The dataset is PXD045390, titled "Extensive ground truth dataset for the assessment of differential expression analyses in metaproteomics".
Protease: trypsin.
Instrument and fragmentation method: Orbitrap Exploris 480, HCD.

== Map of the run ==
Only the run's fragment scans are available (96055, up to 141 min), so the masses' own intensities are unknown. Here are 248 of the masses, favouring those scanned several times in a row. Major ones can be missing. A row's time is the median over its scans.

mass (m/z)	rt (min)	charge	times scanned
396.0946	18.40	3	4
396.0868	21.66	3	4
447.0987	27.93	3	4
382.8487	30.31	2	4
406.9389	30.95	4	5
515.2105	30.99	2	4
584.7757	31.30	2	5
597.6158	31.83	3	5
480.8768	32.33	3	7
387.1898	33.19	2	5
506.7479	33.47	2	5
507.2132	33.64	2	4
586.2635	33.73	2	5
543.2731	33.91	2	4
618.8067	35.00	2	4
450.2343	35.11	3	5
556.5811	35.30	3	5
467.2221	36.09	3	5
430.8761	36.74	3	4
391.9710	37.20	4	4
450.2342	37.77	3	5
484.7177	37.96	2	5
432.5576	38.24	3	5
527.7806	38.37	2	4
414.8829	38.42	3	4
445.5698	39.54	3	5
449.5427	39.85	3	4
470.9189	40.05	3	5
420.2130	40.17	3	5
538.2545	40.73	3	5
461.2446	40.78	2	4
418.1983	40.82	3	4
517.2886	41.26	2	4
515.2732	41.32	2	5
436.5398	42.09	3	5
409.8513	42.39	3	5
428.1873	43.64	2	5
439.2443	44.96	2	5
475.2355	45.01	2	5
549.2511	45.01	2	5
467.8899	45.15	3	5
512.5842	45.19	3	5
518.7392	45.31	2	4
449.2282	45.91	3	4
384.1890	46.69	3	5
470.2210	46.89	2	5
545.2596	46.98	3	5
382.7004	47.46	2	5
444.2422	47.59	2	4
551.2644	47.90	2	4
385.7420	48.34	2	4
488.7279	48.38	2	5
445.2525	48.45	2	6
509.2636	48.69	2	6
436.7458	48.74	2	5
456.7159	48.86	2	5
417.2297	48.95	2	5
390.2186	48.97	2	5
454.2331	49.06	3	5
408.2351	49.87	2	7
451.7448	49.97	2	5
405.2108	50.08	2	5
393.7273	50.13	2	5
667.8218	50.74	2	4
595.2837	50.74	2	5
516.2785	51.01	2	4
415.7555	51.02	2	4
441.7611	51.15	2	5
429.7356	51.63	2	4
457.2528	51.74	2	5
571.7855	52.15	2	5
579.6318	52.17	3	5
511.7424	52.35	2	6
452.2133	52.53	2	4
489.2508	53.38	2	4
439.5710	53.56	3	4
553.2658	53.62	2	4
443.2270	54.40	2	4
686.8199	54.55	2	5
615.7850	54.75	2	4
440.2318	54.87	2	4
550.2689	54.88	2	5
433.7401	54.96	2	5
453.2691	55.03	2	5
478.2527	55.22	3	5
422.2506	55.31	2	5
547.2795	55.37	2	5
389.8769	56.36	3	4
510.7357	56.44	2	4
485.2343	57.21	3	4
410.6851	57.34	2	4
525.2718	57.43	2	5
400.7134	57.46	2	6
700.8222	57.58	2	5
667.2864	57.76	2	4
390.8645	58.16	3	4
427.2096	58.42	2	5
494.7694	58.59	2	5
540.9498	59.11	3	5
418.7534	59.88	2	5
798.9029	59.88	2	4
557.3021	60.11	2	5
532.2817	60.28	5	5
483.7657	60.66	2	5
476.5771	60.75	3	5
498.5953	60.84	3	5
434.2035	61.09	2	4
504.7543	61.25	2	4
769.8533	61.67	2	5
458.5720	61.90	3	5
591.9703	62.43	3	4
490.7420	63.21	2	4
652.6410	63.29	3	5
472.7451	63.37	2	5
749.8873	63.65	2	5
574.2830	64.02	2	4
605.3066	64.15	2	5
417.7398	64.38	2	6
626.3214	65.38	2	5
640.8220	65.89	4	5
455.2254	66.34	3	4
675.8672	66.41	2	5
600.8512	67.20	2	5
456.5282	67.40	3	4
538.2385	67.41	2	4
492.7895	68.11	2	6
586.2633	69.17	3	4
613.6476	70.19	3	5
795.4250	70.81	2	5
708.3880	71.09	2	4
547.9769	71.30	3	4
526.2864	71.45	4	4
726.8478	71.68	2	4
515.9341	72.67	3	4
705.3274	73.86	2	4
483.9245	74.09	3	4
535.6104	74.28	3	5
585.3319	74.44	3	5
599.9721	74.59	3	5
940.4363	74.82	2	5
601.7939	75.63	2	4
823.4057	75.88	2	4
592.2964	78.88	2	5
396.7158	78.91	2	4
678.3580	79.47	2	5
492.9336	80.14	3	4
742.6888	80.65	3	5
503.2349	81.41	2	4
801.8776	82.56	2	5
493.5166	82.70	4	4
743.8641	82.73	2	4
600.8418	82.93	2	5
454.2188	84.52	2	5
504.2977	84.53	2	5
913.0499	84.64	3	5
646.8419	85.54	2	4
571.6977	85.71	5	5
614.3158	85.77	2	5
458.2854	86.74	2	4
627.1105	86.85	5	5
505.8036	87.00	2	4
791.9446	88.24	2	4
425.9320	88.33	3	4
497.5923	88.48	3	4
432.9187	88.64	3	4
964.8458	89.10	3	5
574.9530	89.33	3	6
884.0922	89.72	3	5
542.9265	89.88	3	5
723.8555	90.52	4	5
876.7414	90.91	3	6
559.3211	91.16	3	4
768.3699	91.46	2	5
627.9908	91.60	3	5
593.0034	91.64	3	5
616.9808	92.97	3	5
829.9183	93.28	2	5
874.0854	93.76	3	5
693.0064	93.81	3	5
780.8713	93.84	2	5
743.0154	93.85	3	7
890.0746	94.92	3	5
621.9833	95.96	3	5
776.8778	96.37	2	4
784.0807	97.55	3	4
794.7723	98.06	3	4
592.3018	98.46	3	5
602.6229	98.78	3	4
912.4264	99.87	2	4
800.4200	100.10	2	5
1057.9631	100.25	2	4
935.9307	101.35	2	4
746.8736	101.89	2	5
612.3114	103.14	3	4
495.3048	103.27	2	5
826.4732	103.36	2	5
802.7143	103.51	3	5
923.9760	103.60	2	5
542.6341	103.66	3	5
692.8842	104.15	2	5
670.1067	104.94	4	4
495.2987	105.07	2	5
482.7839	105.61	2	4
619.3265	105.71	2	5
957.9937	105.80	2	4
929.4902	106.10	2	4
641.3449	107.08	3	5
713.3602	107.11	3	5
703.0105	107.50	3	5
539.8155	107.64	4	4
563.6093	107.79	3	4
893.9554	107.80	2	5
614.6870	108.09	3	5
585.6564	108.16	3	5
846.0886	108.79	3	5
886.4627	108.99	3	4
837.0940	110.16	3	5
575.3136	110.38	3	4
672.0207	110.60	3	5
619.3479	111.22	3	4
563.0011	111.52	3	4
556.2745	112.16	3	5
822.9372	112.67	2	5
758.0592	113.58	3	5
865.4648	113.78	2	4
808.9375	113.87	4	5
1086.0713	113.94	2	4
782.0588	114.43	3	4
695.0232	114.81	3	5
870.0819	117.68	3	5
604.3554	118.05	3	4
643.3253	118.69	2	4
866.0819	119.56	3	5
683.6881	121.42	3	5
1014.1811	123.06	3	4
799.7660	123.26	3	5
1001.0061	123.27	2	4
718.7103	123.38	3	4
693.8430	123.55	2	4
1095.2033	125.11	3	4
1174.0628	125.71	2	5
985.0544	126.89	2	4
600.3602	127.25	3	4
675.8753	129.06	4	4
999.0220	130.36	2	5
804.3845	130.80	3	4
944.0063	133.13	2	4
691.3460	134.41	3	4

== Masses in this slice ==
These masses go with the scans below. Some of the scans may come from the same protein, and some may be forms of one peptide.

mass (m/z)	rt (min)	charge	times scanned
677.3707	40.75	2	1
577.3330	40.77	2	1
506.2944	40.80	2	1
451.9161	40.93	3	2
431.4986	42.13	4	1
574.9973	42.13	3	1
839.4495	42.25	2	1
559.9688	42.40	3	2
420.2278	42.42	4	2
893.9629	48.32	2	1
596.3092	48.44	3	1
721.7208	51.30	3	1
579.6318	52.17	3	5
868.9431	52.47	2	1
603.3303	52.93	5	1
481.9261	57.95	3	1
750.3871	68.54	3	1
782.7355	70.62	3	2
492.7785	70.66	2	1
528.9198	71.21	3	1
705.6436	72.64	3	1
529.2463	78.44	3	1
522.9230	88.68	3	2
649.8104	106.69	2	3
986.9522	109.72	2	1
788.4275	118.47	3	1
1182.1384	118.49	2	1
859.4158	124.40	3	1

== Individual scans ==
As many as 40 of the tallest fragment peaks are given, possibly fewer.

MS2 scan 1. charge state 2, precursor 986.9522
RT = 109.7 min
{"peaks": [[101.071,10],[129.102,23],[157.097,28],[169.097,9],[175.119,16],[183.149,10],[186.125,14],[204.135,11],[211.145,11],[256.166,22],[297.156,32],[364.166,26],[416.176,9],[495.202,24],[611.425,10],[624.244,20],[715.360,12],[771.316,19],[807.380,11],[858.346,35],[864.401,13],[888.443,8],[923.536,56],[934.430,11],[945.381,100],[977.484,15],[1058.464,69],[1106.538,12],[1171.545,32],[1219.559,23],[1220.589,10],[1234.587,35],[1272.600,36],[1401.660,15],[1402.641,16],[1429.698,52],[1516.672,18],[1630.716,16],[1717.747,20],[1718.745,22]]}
Putative peptide: GVVSNDETLLSSFEMC[+57.0215]GK
P(correct): 99%
Matched peaks:
y2 +GK 204.14
y3 +C[+57.0215] 364.17
y4 +M 495.20
y5 +E 624.24
y6 +F 771.32
y7 +S 858.35
y8 +S 945.38
y9 +L 1058.46
y10 +L 1171.55
y11 +T 1272.60
y12 +E 1401.66
y13 +D 1516.67
y14 +N 1630.72
y15 +S 1717.75
b2 +GV 157.10
b3 +V 256.17
y2-H2O 186.13
a2 129.10
int. VSND 416.18
y15 isotope 1718.75

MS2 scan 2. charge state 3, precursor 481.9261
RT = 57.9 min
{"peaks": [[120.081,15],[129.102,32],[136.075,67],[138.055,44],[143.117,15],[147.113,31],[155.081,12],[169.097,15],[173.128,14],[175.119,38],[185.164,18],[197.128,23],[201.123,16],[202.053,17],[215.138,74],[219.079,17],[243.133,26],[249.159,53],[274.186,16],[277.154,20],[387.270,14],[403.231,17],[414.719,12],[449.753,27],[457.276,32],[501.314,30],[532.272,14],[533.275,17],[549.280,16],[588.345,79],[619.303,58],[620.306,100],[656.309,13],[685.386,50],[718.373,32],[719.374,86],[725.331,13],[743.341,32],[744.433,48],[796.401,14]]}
Putative peptide: GNNRVDSLSNIVR
P(correct): 99%
Matched peaks:
y1 +R 175.12
y2 +V 274.19
y3 +I 387.27
y4 +N 501.31
y5 +S 588.35
b6 656.31
b7 +S 743.34
b7-H2O 725.33
Probably co-isolated: EIVSELDR [z=2] - b2 243.13, y3 403.23, y4 532.27, y5 619.30, y6 718.37

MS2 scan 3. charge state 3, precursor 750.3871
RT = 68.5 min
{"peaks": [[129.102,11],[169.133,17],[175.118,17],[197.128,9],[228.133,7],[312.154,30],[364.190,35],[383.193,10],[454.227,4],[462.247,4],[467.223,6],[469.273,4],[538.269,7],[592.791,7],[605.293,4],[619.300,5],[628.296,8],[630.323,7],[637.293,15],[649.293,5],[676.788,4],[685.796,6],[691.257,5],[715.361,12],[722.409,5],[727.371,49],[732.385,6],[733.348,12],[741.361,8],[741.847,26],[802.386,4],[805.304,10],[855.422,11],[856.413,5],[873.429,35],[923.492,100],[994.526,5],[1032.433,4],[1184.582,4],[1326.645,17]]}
Putative peptide: KADAESISAPVDAAPVPPSEAAR
P(correct): 85%
Also possible: KADAETVSAPVDAAPVPPSEAAR (prob. 5%)
More than one peptide fits the precursor and some of the fragments.
Matched peaks (first sequence):
y1 +R 175.12
y6 630.32
y7 +P 727.37
y7++ 364.19
y9 +PV 923.49
y9++ 462.25
y10 +A 994.53
b7 715.36
b8 +S 802.39
b9 +A 873.43
b12 +PVD 1184.58
b12++ 592.79
b14 +AA 1326.65
b9-H2O 855.42
b13-H2O++ 619.30
int. PV-CO 169.13
int. PV 197.13
int. PVD 312.15
int. APVD 383.19
int. PVDAA 454.23

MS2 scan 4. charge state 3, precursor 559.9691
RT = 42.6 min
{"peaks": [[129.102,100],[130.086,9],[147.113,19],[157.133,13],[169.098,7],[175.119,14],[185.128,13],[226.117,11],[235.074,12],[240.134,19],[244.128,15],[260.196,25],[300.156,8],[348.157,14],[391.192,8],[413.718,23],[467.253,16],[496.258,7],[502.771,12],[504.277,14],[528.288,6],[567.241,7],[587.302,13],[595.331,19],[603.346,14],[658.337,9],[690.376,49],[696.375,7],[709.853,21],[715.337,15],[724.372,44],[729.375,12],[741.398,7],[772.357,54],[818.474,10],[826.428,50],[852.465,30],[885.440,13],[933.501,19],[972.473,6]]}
Putative peptide: NRPAGVEKPAAPDDLK
P(correct): 99%
Matched peaks:
y1 +K 147.11
y2 +L 260.20
y5 +PDD 587.30
y6 +A 658.34
y7 +A 729.38
y8 +P 826.43
y8++ 413.72
b5 496.26
b6 +V 595.33
b7 +E 724.37
b8 +K 852.47
b14++ 709.85
y1-H2O 129.10
y1-NH3 130.09
a7 696.38
int. PAG 226.12
int. PAA 240.13
int. PAAPDD 567.24
Probably co-isolated: LADKSVLSER [z=2] - y1 175.12, b2 185.13, b3 300.16, y3 391.19, y4 504.28, y5 603.35, y6 690.38, y7 818.47, y8 933.50

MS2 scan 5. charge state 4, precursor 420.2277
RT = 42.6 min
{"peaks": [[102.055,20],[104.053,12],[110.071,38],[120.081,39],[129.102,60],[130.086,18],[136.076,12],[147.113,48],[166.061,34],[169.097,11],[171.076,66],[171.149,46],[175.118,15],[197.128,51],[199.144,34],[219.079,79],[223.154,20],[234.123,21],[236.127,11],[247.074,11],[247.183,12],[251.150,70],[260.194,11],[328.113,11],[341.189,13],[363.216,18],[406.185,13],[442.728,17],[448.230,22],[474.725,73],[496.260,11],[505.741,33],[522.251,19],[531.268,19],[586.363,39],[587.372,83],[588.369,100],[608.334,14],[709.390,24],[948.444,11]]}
The same neutral mass as scan 4, at another charge and at about the same time. Recurring here: that scan's b5, y1 and y2.
Putative peptide: NRPAGVEKPAAPDDLK
P(correct): 60%
Matched peaks:
y1 +K 147.11
y2 +L 260.19
b5 496.26
y1-H2O 129.10
y1-NH3 130.09
imm(E) 102.06

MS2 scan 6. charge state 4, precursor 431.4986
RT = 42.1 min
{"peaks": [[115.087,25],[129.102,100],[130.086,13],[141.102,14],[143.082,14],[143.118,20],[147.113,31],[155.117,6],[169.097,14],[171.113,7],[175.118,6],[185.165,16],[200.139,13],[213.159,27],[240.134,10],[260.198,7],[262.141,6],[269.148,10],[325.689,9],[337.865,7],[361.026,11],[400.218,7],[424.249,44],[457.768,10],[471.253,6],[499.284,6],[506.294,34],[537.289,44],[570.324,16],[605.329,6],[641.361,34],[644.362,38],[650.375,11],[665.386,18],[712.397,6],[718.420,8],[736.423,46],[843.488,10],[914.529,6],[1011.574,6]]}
Putative peptide: AAVKAEAAPAAKPALTDK
P(correct): 99%
Matched peaks:
y1 +K 147.11
y2 +D 262.14
y6 644.36
y8 +AK 843.49
y9 +A 914.53
y9++ 457.77
y10 +P 1011.57
y10++ 506.29
y10+++ 337.87
b2 +AA 143.08
b6 570.32
b7 +A 641.36
b8 +A 712.40
y1-H2O 129.10
y1-NH3 130.09
a2 115.09
int. AP-CO 141.10
int. AV-CO 143.12
int. AP 169.10
int. AV 171.11
int. KA 200.14
int. AAP 240.13
int. KAEA 400.22

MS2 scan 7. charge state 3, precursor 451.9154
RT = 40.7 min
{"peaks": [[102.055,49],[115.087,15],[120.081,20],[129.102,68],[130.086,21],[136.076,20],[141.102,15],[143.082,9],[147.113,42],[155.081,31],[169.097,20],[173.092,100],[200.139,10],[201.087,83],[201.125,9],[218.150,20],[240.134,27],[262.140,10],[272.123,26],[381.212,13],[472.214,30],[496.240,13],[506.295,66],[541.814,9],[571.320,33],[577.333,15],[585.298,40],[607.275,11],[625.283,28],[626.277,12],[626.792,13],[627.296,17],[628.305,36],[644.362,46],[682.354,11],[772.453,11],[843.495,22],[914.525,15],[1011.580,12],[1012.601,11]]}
Relative to scan 6, this peptide measures about 369.24 Da lighter. Recurring here: that scan's y1, y2, y6, y8, y9, y10 and y10++. Shifted by that mass: scan 6's b6 to 201.09 (b2 here), b7 to 272.12 (b3 here).
Putative peptide: AEAAPAAKPALTDK
P(correct): 99%
Matched peaks:
y1 +K 147.11
y2 +D 262.14
y6 644.36
y7 +K 772.45
y8 +A 843.50
y9 +A 914.53
y10 +P 1011.58
y10++ 506.30
y11++ +A 541.81
y12++ +A 577.33
b2 +AE 201.09
b3 +A 272.12
y1-H2O 129.10
y1-NH3 130.09
a2 173.09
int. AA-CO 115.09
int. AP-CO 141.10
int. AA 143.08
int. AP 169.10
int. AK 200.14
int. AAP 240.13
imm(E) 102.06
Probably co-isolated: VERDQVEDYAK [z=3] - y2 218.15, y3 381.21, y4 496.24, y5 625.28, b5 628.31

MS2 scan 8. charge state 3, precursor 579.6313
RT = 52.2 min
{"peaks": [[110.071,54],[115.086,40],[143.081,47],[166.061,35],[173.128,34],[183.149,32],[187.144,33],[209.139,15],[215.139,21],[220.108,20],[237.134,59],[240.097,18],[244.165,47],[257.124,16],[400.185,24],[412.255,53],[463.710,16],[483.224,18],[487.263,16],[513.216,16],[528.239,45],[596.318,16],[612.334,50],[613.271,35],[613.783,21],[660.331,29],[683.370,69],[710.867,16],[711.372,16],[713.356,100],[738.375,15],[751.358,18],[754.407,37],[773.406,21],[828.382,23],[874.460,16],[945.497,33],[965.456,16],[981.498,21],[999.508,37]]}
Putative peptide: AAEQQPISGTAAAEPAPK
P(correct): 99%
Matched peaks:
y2 +PK 244.17
y4 +PA 412.26
y6 +AE 612.33
y7 +A 683.37
y8 +A 754.41
y11 +SGT 999.51
b2 +AA 143.08
b4 +EQ 400.19
b5 +Q 528.24
b7 +PI 738.38
y11-H2O 981.50
y13-H2O++ 596.32
a2 115.09
int. QQ 257.12

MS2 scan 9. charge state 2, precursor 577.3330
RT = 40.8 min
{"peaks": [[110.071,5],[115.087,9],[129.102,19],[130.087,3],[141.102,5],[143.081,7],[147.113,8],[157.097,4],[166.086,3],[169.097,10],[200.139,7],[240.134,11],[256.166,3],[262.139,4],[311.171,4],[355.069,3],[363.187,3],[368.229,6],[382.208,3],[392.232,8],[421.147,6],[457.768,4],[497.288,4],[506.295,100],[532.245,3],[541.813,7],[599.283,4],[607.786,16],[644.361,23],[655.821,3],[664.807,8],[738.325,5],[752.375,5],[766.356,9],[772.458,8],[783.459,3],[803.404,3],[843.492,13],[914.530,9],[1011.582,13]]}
Compared with scan 7, the neutral mass is about 200.07 Da lighter. Recurring here: scan 7's y2, y6, y7, y8, y9, y10, y10++ and y11++.
Putative peptide: AAPAAKPALTDK
P(correct): 99%
Matched peaks:
y1 +K 147.11
y2 +D 262.14
y3 +T 363.19
y6 +PAL 644.36
y7 +K 772.46
y8 +A 843.49
y9 +A 914.53
y9++ 457.77
y10 +P 1011.58
y10++ 506.30
y11++ +A 541.81
b2 +AA 143.08
b3 +P 240.13
b4 +A 311.17
b5 +A 382.21
y1-H2O 129.10
y1-NH3 130.09
y10-H2O++ 497.29
a2 115.09
int. AP-CO 141.10
int. AP 169.10
int. AK 200.14
int. PAAK 368.23

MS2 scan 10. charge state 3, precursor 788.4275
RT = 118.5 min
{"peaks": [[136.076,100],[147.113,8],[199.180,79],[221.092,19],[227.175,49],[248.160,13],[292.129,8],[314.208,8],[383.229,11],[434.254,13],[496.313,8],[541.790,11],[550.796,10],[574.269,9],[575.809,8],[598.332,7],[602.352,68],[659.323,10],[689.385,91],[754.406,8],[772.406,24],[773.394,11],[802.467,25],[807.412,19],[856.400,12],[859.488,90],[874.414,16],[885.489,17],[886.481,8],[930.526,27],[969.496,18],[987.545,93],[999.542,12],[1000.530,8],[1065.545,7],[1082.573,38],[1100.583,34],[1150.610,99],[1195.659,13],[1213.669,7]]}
Putative peptide: IISSIEELNTIYGAGLSPASVTK
P(correct): 99%
Matched peaks:
y1 +K 147.11
y2 +T 248.16
y6 602.35
y7 +S 689.39
y8 +L 802.47
y9 +G 859.49
y10 +A 930.53
y11 +G 987.55
y12 +Y 1150.61
y12++ 575.81
b2 +II 227.18
b3 +S 314.21
b7 772.41
b8 +L 885.49
b9 +N 999.54
b10 +T 1100.58
b11 +I 1213.67
b4-H2O 383.23
b5-H2O 496.31
b10-H2O 1082.57
b11-H2O 1195.66
a2 199.18
int. YG 221.09
int. YGA 292.13
imm(Y) 136.08

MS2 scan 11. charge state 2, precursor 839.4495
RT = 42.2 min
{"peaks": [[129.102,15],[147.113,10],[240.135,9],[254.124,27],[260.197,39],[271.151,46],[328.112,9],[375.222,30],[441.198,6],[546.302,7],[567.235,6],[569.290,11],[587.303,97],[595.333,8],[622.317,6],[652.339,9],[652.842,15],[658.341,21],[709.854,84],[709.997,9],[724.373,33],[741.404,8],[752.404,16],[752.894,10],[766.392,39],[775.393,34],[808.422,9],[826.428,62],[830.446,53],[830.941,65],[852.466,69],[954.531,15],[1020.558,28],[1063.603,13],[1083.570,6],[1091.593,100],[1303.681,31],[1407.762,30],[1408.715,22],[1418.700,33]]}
The same neutral mass as scan 4, at another charge and at about the same time. Recurring here: scan 4's b7, b8, b14++, y1, y2, y5, y6 and y8.
Putative peptide: NRPAGVEKPAAPDDLK
P(correct): 99%
Matched peaks:
y1 +K 147.11
y2 +L 260.20
y3 +D 375.22
y5 +PD 587.30
y6 +A 658.34
y8 +PA 826.43
y9 +K 954.53
y10 +E 1083.57
y14 1407.76
b2 +NR 271.15
b6 595.33
b7 +E 724.37
b8 +K 852.47
b10 +PA 1020.56
b11 +A 1091.59
b11++ 546.30
b13 +PD 1303.68
b13++ 652.34
b14 +D 1418.70
b14++ 709.85
b15++ +L 766.39
y1-H2O 129.10
y5-H2O 569.29
y8-H2O 808.42
b2-NH3 254.12
a11 1063.60
prec-H2O++ 830.45
prec-NH3++ 830.94
int. PAA 240.14
int. PDD 328.11
int. PDDL 441.20

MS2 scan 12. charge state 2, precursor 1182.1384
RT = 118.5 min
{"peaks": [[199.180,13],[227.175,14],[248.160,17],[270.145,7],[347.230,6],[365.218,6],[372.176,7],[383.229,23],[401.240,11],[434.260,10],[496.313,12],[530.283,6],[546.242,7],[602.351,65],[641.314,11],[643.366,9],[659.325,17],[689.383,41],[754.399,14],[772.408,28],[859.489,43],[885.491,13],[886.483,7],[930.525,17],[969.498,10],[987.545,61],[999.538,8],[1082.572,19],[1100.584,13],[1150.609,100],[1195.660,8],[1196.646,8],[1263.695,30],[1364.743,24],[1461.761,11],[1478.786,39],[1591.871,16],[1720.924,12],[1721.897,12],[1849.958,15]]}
Same neutral mass as scan 10, at another charge and at about the same time. Shared peaks include scan 10's b10, y2, y6, y7, y9, y10, y11 and y12.
Putative peptide: IISSIEELNTIYGAGLSPASVTK
P(correct): 99%
Matched peaks:
y2 +TK 248.16
y3 +V 347.23
y4 +S 434.26
y6 +PA 602.35
y7 +S 689.38
y9 +GL 859.49
y10 +A 930.53
y11 +G 987.55
y12 +Y 1150.61
y13 +I 1263.70
y14 +T 1364.74
y15 +N 1478.79
y16 +L 1591.87
y17 +E 1720.92
y18 +E 1849.96
b2 +II 227.18
b4 +SS 401.24
b6 +IE 643.37
b7 +E 772.41
b8 +L 885.49
b9 +N 999.54
b10 +T 1100.58
y15-NH3 1461.76
b4-H2O 383.23
b5-H2O 496.31
b7-H2O 754.40
b10-H2O 1082.57
b11-H2O 1195.66
b11-NH3 1196.65
a2 199.18
int. IEE 372.18

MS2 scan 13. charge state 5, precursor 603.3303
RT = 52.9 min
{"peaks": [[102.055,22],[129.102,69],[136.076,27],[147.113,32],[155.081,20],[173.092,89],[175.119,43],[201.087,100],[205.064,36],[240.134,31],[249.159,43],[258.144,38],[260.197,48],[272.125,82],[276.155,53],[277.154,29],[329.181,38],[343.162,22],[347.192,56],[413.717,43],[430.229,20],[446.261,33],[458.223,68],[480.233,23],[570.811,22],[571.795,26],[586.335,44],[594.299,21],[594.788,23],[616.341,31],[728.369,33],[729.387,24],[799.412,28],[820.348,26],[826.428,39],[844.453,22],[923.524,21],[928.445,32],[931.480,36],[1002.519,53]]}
Against scan 4, this peptide measures about 1334.73 Da heavier. Shared peaks include scan 4's y1, y2, y7, y8 and y8++.
Putative peptide: AEAAPAAKPALTDKNRPAGVEKPAAPDDLK
P(correct): 60%
Matched peaks:
y1 +K 147.11
y2 +L 260.20
y7 729.39
y8 +P 826.43
y8++ 413.72
b2 +AE 201.09
b3 +A 272.13
b4 +A 343.16
y1-H2O 129.10
y19-H2O++ 1002.52
a2 173.09
int. AAP 240.13
imm(E) 102.06

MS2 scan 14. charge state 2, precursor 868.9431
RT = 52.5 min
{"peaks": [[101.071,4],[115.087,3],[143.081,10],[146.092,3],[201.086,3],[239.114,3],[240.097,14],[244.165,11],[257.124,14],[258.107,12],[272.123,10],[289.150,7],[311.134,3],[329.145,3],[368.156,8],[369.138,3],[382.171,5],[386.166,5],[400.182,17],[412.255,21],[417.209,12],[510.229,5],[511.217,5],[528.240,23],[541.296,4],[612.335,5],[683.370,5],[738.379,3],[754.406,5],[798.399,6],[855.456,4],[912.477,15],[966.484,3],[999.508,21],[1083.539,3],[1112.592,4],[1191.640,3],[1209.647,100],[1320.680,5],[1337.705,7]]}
Same neutral mass as scan 8, at another charge and at about the same time. Shared peaks include that scan's b5, b7, y2, y4, y6, y7, y8 and y11.
Putative peptide: AAEQQPISGTAAAEPAPK
P(correct): 99%
Matched peaks:
y2 +PK 244.17
y4 +PA 412.26
y5 +E 541.30
y6 +A 612.34
y7 +A 683.37
y8 +A 754.41
y9 +T 855.46
y10 +G 912.48
y11 +S 999.51
y12 +I 1112.59
y13 +P 1209.65
y14 +Q 1337.71
b2 +AA 143.08
b3 +E 272.12
b4 +Q 400.18
b5 +Q 528.24
b7 +PI 738.38
y13-H2O 1191.64
y14-NH3 1320.68
b4-H2O 382.17
b5-H2O 510.23
b5-NH3 511.22
a2 115.09
int. AE 201.09
int. EQ-H2O 240.10
int. QQ 257.12
int. EQ 258.11
int. AEQ-H2O 311.13
int. AEQ 329.15
int. EQQ-H2O 368.16
int. EQQ 386.17
imm(Q) 101.07

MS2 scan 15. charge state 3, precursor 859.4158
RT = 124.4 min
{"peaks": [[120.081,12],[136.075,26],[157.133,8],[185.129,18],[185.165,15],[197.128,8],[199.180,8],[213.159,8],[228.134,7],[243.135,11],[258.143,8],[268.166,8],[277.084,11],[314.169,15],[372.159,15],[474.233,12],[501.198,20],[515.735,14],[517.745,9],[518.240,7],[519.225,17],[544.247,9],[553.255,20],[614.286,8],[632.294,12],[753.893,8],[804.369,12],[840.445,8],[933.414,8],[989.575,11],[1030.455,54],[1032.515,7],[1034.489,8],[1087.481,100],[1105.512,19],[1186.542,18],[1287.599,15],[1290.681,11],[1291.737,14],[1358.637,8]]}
Putative peptide: EM[+15.9949]IEISPFAALATVGPEGLDC[+57.0215]SPR
P(correct): 99%
Matched peaks:
y4 519.23
y7 +GLD 804.37
y8 +E 933.41
y9 +P 1030.46
y9++ 515.74
y10 +G 1087.48
y10++ 544.25
y11 +V 1186.54
y12 +T 1287.60
y13 +A 1358.64
b2 +EM[+15.9949] 277.08
b5 +IEI 632.29
b9 1034.49
b10 +A 1105.51
b3-H2O 372.16
b4-H2O 501.20
b5-H2O 614.29
int. AL-CO 157.13
int. AL 185.13
int. IE 243.14
int. TVG 258.14
imm(F) 120.08

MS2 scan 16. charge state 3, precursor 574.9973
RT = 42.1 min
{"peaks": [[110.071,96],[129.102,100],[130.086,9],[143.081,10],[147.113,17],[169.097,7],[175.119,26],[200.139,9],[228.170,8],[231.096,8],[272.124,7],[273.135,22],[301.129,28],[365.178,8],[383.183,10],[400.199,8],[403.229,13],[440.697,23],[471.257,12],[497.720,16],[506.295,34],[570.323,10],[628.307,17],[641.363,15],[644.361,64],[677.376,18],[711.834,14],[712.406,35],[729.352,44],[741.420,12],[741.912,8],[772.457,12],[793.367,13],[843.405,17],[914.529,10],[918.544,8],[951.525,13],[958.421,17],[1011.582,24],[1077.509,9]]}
Same neutral mass as scan 6, at another charge and at about the same time. Shared peaks include scan 6's b2, b6, b7, y1, y6, y9, y10 and y10++.
Putative peptide: AAVKAEAAPAAKPALTDK
P(correct): 99%
Matched peaks:
y1 +K 147.11
y6 644.36
y7 +K 772.46
y9 +AA 914.53
y10 +P 1011.58
y10++ 506.30
y14++ 677.38
y15++ +K 741.42
b2 +AA 143.08
b6 570.32
b7 +A 641.36
b11 951.53
y1-H2O 129.10
y1-NH3 130.09
int. AEA 272.12
Probably co-isolated: HYVVEHDNPNDIDR [z=3] - y1 175.12, b2 301.13, b3 400.20, y3 403.23, b5 628.31, y6 729.35, y8 958.42

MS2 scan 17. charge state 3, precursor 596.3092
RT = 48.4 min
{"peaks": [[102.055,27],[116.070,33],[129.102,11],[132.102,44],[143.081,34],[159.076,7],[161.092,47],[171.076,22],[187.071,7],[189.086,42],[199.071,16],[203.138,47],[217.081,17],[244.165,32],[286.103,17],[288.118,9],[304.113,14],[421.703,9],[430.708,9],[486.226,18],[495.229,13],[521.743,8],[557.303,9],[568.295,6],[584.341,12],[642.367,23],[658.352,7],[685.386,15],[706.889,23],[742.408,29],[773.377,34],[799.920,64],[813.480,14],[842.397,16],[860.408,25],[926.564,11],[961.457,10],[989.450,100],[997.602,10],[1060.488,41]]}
Putative peptide: STDAETNAALKTPATAPK
P(correct): 99%
Matched peaks:
y2 +PK 244.17
y6 584.34
y7 +T 685.39
y8 +K 813.48
y9 +L 926.56
y10 +A 997.60
y13++ +TNA 642.37
y14++ +E 706.89
y15++ +A 742.41
y16++ +D 799.92
b2 +ST 189.09
b3 +D 304.11
y1-H2O 129.10
b2-H2O 171.08
b3-H2O 286.10
a2 161.09
int. AA 143.08
int. DA-CO 159.08
int. DA 187.07
int. TD-H2O 199.07
int. TD 217.08
int. TDA 288.12
imm(E) 102.06
Probably co-isolated: IRTGETDSEAL [z=2] - y1 132.10, y2 203.14, b5 557.30, b6 658.35, b7 773.38, b8 860.41, b9 989.45, b10 1060.49

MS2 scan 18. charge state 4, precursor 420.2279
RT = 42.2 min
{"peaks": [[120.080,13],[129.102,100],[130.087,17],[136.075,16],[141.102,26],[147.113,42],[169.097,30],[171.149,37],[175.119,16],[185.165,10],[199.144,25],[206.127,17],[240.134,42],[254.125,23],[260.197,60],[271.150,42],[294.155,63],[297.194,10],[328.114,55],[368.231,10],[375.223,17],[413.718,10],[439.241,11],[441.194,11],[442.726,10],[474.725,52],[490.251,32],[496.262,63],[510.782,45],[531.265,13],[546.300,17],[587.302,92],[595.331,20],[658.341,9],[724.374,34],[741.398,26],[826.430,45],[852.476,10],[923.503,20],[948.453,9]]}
The same neutral mass as scan 11, in a different charge state and at about the same time. Recurring here: scan 11's b8, b11++, y1, y2, y3, y5, y6 and y8.
Putative peptide: NRPAGVEKPAAPDDLK
P(correct): 99%
Matched peaks:
y1 +K 147.11
y2 +L 260.20
y3 +D 375.22
y4 +D 490.25
y5 +P 587.30
y5++ 294.16
y6 +A 658.34
y8 +PA 826.43
y8++ 413.72
b2 +NR 271.15
b4 +PA 439.24
b5 +G 496.26
b6 +V 595.33
b7 +E 724.37
b8 +K 852.48
b10++ +PA 510.78
b11++ +A 546.30
y1-H2O 129.10
y1-NH3 130.09
b2-NH3 254.13
int. PA-CO 141.10
int. PA 169.10
int. PAA 240.13
int. KPA 297.19
int. PDD 328.11
int. KPAA 368.23
int. PDDL 441.19

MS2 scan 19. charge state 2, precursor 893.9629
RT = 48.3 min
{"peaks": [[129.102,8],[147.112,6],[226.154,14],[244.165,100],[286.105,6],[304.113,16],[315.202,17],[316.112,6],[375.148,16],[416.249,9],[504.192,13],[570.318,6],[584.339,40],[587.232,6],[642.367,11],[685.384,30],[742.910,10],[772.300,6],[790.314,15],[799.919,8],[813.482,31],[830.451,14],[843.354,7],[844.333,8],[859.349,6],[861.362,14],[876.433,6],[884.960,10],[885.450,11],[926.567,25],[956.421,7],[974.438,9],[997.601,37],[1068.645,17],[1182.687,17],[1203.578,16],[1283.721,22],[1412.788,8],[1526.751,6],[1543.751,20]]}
Same neutral mass as scan 17, at another charge and at about the same time. The peaks in common include that scan's y2, y6, y7, y8, y9, y10, y13++ and y16++.
Putative peptide: STDAETNAALKTPATAPK
P(correct): 99%
Matched peaks:
y1 +K 147.11
y2 +P 244.17
y3 +A 315.20
y4 +T 416.25
y6 +PA 584.34
y7 +T 685.38
y8 +K 813.48
y9 +L 926.57
y10 +A 997.60
y11 +A 1068.65
y12 +N 1182.69
y13 +T 1283.72
y13++ 642.37
y14 +E 1412.79
y16++ +DA 799.92
b3 +STD 304.11
b4 +A 375.15
b5 +E 504.19
b8 +TNA 790.31
b9 +A 861.36
b10 +L 974.44
b12 +KT 1203.58
b16 1543.75
y1-H2O 129.10
y2-H2O 226.15
b3-H2O 286.11
b6-H2O 587.23
b8-H2O 772.30
b9-H2O 843.35
b9-NH3 844.33
b10-H2O 956.42
prec-H2O++ 884.96
prec-NH3++ 885.45
int. DAE 316.11

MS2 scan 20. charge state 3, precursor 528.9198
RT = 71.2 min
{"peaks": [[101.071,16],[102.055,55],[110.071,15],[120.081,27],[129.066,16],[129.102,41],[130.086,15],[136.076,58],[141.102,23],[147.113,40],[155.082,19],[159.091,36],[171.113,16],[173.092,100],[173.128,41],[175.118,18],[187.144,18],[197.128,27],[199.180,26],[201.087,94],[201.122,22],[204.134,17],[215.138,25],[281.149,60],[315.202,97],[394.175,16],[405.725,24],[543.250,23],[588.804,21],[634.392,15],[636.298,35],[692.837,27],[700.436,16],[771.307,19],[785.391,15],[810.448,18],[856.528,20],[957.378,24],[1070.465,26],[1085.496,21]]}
Putative peptide: AELWNGEHFADPAK
P(correct): 90%
Matched peaks:
y1 +K 147.11
y3 +PA 315.20
y7 785.39
y10 +NGE 1085.50
y10++ 543.25
y11++ +W 636.30
y12++ +L 692.84
b2 +AE 201.09
y1-H2O 129.10
y1-NH3 130.09
y2-NH3 201.12
a2 173.09
imm(E) 102.06
imm(H) 110.07
imm(F) 120.08
imm(W) 159.09

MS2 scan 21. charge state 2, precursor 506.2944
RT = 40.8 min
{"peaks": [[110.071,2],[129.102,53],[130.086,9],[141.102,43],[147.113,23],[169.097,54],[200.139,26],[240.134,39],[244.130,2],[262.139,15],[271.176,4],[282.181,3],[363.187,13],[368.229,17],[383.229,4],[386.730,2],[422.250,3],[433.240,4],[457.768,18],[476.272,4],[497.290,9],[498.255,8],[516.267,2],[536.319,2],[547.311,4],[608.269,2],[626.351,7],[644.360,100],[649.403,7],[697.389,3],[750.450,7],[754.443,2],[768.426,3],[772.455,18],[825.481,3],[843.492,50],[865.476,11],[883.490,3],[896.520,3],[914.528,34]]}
Compared with scan 9, this peptide measures about 142.08 Da lighter. The peaks in common include that scan's y1, y2, y3, y6, y7, y8, y9 and y9++. Moved by the same mass: scan 9's b4 to 169.10 (b2 here), b5 to 240.13 (b3 here).
Putative peptide: PAAKPALTDK
P(correct): 99%
Matched peaks:
y1 +K 147.11
y2 +D 262.14
y3 +T 363.19
y4 +L 476.27
y5 +A 547.31
y6 +P 644.36
y7 +K 772.46
y7++ 386.73
y8 +A 843.49
y8++ 422.25
y9 +A 914.53
y9++ 457.77
b2 +PA 169.10
b3 +A 240.13
b4 +K 368.23
b6 +PA 536.32
b7 +L 649.40
b8 +T 750.45
b9 +D 865.48
b9++ 433.24
y1-H2O 129.10
y1-NH3 130.09
y2-H2O 244.13
y6-H2O 626.35
y7-H2O 754.44
y8-H2O 825.48
y9-H2O 896.52
a2 141.10
prec-H2O++ 497.29
int. AK 200.14
int. AAK 271.18
int. PAL 282.18
int. PALT 383.23
int. PALTD 498.26

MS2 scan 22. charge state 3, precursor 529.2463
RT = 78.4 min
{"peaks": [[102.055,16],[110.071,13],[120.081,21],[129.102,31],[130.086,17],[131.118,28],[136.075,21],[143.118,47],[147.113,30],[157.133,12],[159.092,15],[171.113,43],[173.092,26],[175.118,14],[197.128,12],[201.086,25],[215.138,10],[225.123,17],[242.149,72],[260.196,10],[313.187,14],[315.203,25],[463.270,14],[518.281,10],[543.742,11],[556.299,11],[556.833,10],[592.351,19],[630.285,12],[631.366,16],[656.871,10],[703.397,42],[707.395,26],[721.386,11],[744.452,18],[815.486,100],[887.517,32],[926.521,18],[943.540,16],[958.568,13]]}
Relative to scan 20, the neutral mass is about 0.98 Da heavier. Shared peaks include that scan's b2, y1 and y3. Shifted by that mass, divided by the ion's charge: scan 20's y10++ to 543.74.
Putative peptide: AELWN[+0.9840]GEHFADPAK
P(correct): 50%
Matched peaks:
y1 +K 147.11
y3 +PA 315.20
y10++ 543.74
b2 +AE 201.09
y1-H2O 129.10
y1-NH3 130.09
a2 173.09
imm(E) 102.06
imm(H) 110.07
imm(F) 120.08
imm(W) 159.09

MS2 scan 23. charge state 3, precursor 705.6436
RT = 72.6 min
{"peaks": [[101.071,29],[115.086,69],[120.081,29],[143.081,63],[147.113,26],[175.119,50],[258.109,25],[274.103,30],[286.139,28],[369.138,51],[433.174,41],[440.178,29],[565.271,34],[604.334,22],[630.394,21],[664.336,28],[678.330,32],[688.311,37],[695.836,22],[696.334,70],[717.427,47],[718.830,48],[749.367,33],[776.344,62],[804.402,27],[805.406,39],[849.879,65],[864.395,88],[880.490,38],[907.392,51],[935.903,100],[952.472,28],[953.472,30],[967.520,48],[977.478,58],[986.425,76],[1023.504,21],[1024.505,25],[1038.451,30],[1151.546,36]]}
Putative peptide: AATGDFDQETYDREWPGR at M+1
P(correct): 90%
Matched peaks:
y1 +R 175.12
y11++ 718.83
y12++ +D 776.34
y13++ +F 849.88
y14++ +D 907.39
y15++ +G 935.90
y16++ +T 986.43
b2 +AA 143.08
a2 115.09
int. TGD 274.10
imm(Q) 101.07
imm(F) 120.08

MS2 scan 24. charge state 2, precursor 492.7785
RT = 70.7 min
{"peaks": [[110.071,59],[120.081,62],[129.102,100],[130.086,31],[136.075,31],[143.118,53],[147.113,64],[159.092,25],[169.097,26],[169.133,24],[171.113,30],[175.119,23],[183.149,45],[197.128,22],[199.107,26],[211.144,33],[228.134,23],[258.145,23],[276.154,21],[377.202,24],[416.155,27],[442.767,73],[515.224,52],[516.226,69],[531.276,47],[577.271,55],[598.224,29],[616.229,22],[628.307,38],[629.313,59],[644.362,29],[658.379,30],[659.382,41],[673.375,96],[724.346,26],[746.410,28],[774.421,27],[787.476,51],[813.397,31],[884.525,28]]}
Putative peptide: LPTPGQMLK
P(correct): 90%
Matched peaks:
y1 +K 147.11
y6 673.38
y7 +T 774.42
b2 +LP 211.14
y1-H2O 129.10
y1-NH3 130.09
a2 183.15
Probably co-isolated: HYDVIVSPAITEK [z=3] - y2 276.15, y3 377.20, b3 416.16, b4 515.22, b5 628.31, y6 658.38

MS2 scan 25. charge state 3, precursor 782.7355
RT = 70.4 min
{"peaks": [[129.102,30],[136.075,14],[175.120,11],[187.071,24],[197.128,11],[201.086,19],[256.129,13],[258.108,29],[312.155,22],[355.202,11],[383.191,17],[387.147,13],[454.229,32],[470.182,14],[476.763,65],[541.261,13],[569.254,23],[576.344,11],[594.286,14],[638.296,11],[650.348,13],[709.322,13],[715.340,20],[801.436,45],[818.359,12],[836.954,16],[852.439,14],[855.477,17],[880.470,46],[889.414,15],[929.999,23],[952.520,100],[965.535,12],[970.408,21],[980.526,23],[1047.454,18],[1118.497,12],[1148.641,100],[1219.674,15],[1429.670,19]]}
Putative peptide: ADAETVSAPVDAAPVPPSEAARPK
P(correct): 90%
Matched peaks:
y9 952.52
y9++ 476.76
y11 +PV 1148.64
y12 +A 1219.67
y16++ 801.44
y17++ +A 836.95
y18++ +S 880.47
y19++ +V 930.00
y20++ +T 980.53
b2 +AD 187.07
b3 +A 258.11
b4 +E 387.15
y1-H2O 129.10
b5-H2O 470.18
b6-H2O 569.25
int. PV 197.13
int. AE 201.09
int. SAP 256.13
int. PVD 312.16
int. APVD 383.19
int. PVDAA 454.23

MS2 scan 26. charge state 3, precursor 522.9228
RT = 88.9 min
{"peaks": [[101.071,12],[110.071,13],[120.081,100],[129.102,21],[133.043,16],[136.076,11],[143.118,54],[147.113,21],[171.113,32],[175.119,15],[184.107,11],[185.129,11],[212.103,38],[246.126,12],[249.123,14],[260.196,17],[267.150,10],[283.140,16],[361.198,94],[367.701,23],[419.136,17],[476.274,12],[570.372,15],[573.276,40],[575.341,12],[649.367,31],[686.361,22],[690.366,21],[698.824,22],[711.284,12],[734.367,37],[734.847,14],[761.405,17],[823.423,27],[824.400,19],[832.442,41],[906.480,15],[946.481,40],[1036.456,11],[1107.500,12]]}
Putative peptide: VADDETLHLPDWR
P(correct): 99%
Matched peaks:
y1 +R 175.12
y2 +W 361.20
y4 +PD 573.28
y5 +L 686.36
y6 +H 823.42
y11++ 698.82
b2 +VA 171.11
a2 143.12
imm(H) 110.07

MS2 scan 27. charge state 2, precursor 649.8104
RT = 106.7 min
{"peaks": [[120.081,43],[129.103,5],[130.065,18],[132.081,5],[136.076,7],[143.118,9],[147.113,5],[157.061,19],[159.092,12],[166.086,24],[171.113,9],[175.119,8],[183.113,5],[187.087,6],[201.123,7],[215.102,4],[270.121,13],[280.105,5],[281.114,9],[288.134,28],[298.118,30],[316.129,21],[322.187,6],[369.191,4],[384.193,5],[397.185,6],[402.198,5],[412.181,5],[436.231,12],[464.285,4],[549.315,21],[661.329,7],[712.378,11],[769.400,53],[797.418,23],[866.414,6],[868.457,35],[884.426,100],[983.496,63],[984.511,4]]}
Putative peptide: EWVDGYLNFR
P(correct): 99%
Matched peaks:
y1 +R 175.12
y2 +F 322.19
y3 +N 436.23
y4 +L 549.32
y5 +Y 712.38
y6 +G 769.40
y7 +D 884.43
y8 +V 983.50
b2 +EW 316.13
y7-H2O 866.41
b2-H2O 298.12
b3-H2O 397.19
a2 288.13
int. VD 215.10
imm(F) 120.08
imm(Y) 136.08
imm(W) 159.09

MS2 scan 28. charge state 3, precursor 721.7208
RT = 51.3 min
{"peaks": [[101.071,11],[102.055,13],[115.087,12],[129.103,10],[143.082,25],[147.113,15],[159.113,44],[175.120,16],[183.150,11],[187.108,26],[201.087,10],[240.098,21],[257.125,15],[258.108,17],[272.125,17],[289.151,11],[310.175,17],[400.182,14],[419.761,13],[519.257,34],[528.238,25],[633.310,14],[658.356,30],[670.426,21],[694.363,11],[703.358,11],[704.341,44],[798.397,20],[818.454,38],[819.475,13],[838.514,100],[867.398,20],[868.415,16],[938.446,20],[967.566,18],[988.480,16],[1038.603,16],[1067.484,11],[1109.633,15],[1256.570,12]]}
Against scan 8, the neutral mass is about 426.27 Da heavier. Recurring here: scan 8's b2, b4 and b5. Shifted by that mass: that scan's y2 to 670.43 (y6 here), y4 to 838.51 (y8 here), y6 to 1038.60 (y10 here), y7 to 1109.63 (y11 here).
Putative peptide: AAEQQPISGTAAAEPAPK[+57.0215]AAVK
P(correct): 70%
Matched peaks:
y1 +K 147.11
y3++ +AV 159.11
y6 +PK[+57.0215]A 670.43
y8 +PA 838.51
y8++ 419.76
y9 +E 967.57
y10 +A 1038.60
y11 +A 1109.63
y17++ 818.45
b2 +AA 143.08
b3 +E 272.13
b4 +Q 400.18
b5 +Q 528.24
y1-H2O 129.10
a2 115.09
int. AE 201.09
int. EQ-H2O 240.10
int. QQ 257.13
int. EQ 258.11
imm(Q) 101.07
imm(E) 102.06

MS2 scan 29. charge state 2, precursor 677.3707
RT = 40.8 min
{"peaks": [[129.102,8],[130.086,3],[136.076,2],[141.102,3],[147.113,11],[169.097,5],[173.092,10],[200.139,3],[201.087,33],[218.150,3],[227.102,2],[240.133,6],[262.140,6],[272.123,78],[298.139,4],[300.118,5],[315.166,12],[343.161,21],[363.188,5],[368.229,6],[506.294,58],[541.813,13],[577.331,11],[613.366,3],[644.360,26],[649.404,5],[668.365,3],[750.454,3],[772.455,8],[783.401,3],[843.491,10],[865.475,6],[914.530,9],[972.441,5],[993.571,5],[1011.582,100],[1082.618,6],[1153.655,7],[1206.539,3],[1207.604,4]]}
The same neutral mass as scan 7, in a different charge state and at about the same time. The peaks in common include that scan's y6, y7, y8, y9, y10, y10++, y11++ and y12++.
Putative peptide: AEAAPAAKPALTDK
P(correct): 99%
Matched peaks:
y1 +K 147.11
y2 +D 262.14
y3 +T 363.19
y6 +PAL 644.36
y7 +K 772.46
y8 +A 843.49
y9 +A 914.53
y10 +P 1011.58
y10++ 506.29
y11 +A 1082.62
y11++ 541.81
y12 +A 1153.66
y12++ 577.33
b2 +AE 201.09
b3 +A 272.12
b4 +A 343.16
y1-H2O 129.10
y1-NH3 130.09
y10-H2O 993.57
a2 173.09
a4 315.17
prec-H2O++ 668.37
int. AP-CO 141.10
int. AP 169.10
int. AK 200.14
int. AAP 240.13
int. PAAK 368.23

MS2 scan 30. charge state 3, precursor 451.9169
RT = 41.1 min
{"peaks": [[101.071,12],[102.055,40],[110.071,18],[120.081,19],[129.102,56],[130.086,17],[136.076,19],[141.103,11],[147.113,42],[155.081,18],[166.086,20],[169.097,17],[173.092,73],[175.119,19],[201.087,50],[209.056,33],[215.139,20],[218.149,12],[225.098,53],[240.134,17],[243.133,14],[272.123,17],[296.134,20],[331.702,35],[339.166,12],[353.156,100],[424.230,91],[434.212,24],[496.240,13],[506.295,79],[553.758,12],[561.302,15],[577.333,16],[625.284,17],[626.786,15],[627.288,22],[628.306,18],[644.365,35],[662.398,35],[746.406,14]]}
Same neutral mass as scan 29, at another charge and at about the same time. Shared peaks include that scan's b2, b3, y1, y6, y10++ and y12++.
Putative peptide: AEAAPAAKPALTDK
P(correct): 90%
Matched peaks:
y1 +K 147.11
y6 644.37
y10++ 506.30
y12++ +AA 577.33
b2 +AE 201.09
b3 +A 272.12
y1-H2O 129.10
y1-NH3 130.09
a2 173.09
int. AAP 240.13
imm(E) 102.06

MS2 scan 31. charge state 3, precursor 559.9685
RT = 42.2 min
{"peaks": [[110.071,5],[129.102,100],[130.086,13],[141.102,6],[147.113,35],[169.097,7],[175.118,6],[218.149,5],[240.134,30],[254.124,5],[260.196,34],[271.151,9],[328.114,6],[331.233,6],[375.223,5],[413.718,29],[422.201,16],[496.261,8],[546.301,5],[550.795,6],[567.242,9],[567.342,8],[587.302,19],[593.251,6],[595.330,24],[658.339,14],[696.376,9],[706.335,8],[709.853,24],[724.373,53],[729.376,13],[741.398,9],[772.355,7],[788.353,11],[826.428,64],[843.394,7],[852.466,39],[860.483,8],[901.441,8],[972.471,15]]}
Same neutral mass as scan 11, in a different charge state and at about the same time. Shared peaks include that scan's b11++, b14++, y1, y2, y3, y5, y6 and y8.
Putative peptide: NRPAGVEKPAAPDDLK
P(correct): 99%
Matched peaks:
y1 +K 147.11
y2 +L 260.20
y3 +D 375.22
y5 +PD 587.30
y6 +A 658.34
y7 +A 729.38
y8 +P 826.43
y8++ 413.72
b2 +NR 271.15
b5 +PAG 496.26
b6 +V 595.33
b7 +E 724.37
b8 +K 852.47
b11++ +PAA 546.30
b14++ +PDD 709.85
y1-H2O 129.10
y1-NH3 130.09
b2-NH3 254.12
a7 696.38
int. PA-CO 141.10
int. PA 169.10
int. PAA 240.13
int. PDD 328.11
int. PAAPDD 567.24

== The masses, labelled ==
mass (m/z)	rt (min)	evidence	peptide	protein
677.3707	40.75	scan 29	AEAAPAAKPALTDK	nqo2
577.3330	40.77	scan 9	AAPAAKPALTDK	nqo2
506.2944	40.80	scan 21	PAAKPALTDK	nqo2
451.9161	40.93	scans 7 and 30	AEAAPAAKPALTDK	nqo2
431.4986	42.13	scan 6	AAVKAEAAPAAKPALTDK	nqo2
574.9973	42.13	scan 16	AAVKAEAAPAAKPALTDK	nqo2
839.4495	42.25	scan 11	NRPAGVEKPAAPDDLK	nqo2
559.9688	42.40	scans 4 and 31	NRPAGVEKPAAPDDLK	nqo2
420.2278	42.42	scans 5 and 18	NRPAGVEKPAAPDDLK	nqo2
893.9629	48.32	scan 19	STDAETNAALKTPATAPK	nqo2
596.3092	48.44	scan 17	STDAETNAALKTPATAPK	nqo2
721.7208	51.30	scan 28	AAEQQPISGTAAAEPAPK[+57.0215]AAVK (uncertain)	nqo2, if the peptide is right
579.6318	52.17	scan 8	AAEQQPISGTAAAEPAPK	nqo2
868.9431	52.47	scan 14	AAEQQPISGTAAAEPAPK	nqo2
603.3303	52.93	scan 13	AEAAPAAKPALTDKNRPAGVEKPAAPDDLK (uncertain)	nqo2, if the peptide is right
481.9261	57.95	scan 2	GNNRVDSLSNIVR	Pyridoxamine 5'-phosphate oxidase N-terminal domain-containing protein (Q1MFS8)
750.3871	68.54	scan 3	KADAESISAPVDAAPVPPSEAAR	-
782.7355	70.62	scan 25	ADAETVSAPVDAAPVPPSEAARPK	nqo2
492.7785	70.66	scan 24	LPTPGQMLK	Pyridoxamine 5'-phosphate oxidase N-terminal domain-containing protein (Q1MFS8)
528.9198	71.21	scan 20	AELWNGEHFADPAK	Pyridoxamine 5'-phosphate oxidase N-terminal domain-containing protein (Q1MFS8)
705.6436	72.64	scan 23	AATGDFDQETYDREWPGR at M+1	Pyridoxamine 5'-phosphate oxidase N-terminal domain-containing protein (Q1MFS8)
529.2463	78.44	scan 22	AELWN[+0.9840]GEHFADPAK (uncertain)	Pyridoxamine 5'-phosphate oxidase N-terminal domain-containing protein (Q1MFS8), if the peptide is right
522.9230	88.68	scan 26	VADDETLHLPDWR	Pyridoxamine 5'-phosphate oxidase N-terminal domain-containing protein (Q1MFS8)
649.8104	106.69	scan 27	EWVDGYLNFR	nqo2
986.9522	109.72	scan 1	GVVSNDETLLSSFEMC[+57.0215]GK	Pyridoxamine 5'-phosphate oxidase N-terminal domain-containing protein (Q1MFS8)
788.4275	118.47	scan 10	IISSIEELNTIYGAGLSPASVTK	Pyridoxamine 5'-phosphate oxidase N-terminal domain-containing protein (Q1MFS8)
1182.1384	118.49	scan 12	IISSIEELNTIYGAGLSPASVTK	Pyridoxamine 5'-phosphate oxidase N-terminal domain-containing protein (Q1MFS8)
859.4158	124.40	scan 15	EM[+15.9949]IEISPFAALATVGPEGLDC[+57.0215]SPR	Pyridoxamine 5'-phosphate oxidase N-terminal domain-containing protein (Q1MFS8)

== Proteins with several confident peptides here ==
- Scans 1, 2, 10, 12, 15, 20, 23, 24 and 26: 8 peptides of Pyridoxamine 5'-phosphate oxidase N-terminal domain-containing protein (RL2706, Q1MFS8, Rhizobium johnstonii). These scans cover residues 3-25, 36-59, 68-93, 116-133 and 157-197 of its 203 residues. Scan 22 may belong here too.
- Scans 4, 6, 7, 8, 9, 11, 14, 16, 17, 18, 19, 21, 25, 27, 29, 30 and 31: 9 peptides of NADH-quinone oxidoreductase subunit E (nqo2, Q1MIL1, Rhizobium johnstonii). These scans cover residues 214-255, 263-314 and 347-356 of its 388 residues. Scans 5, 13 and 28 may belong here too.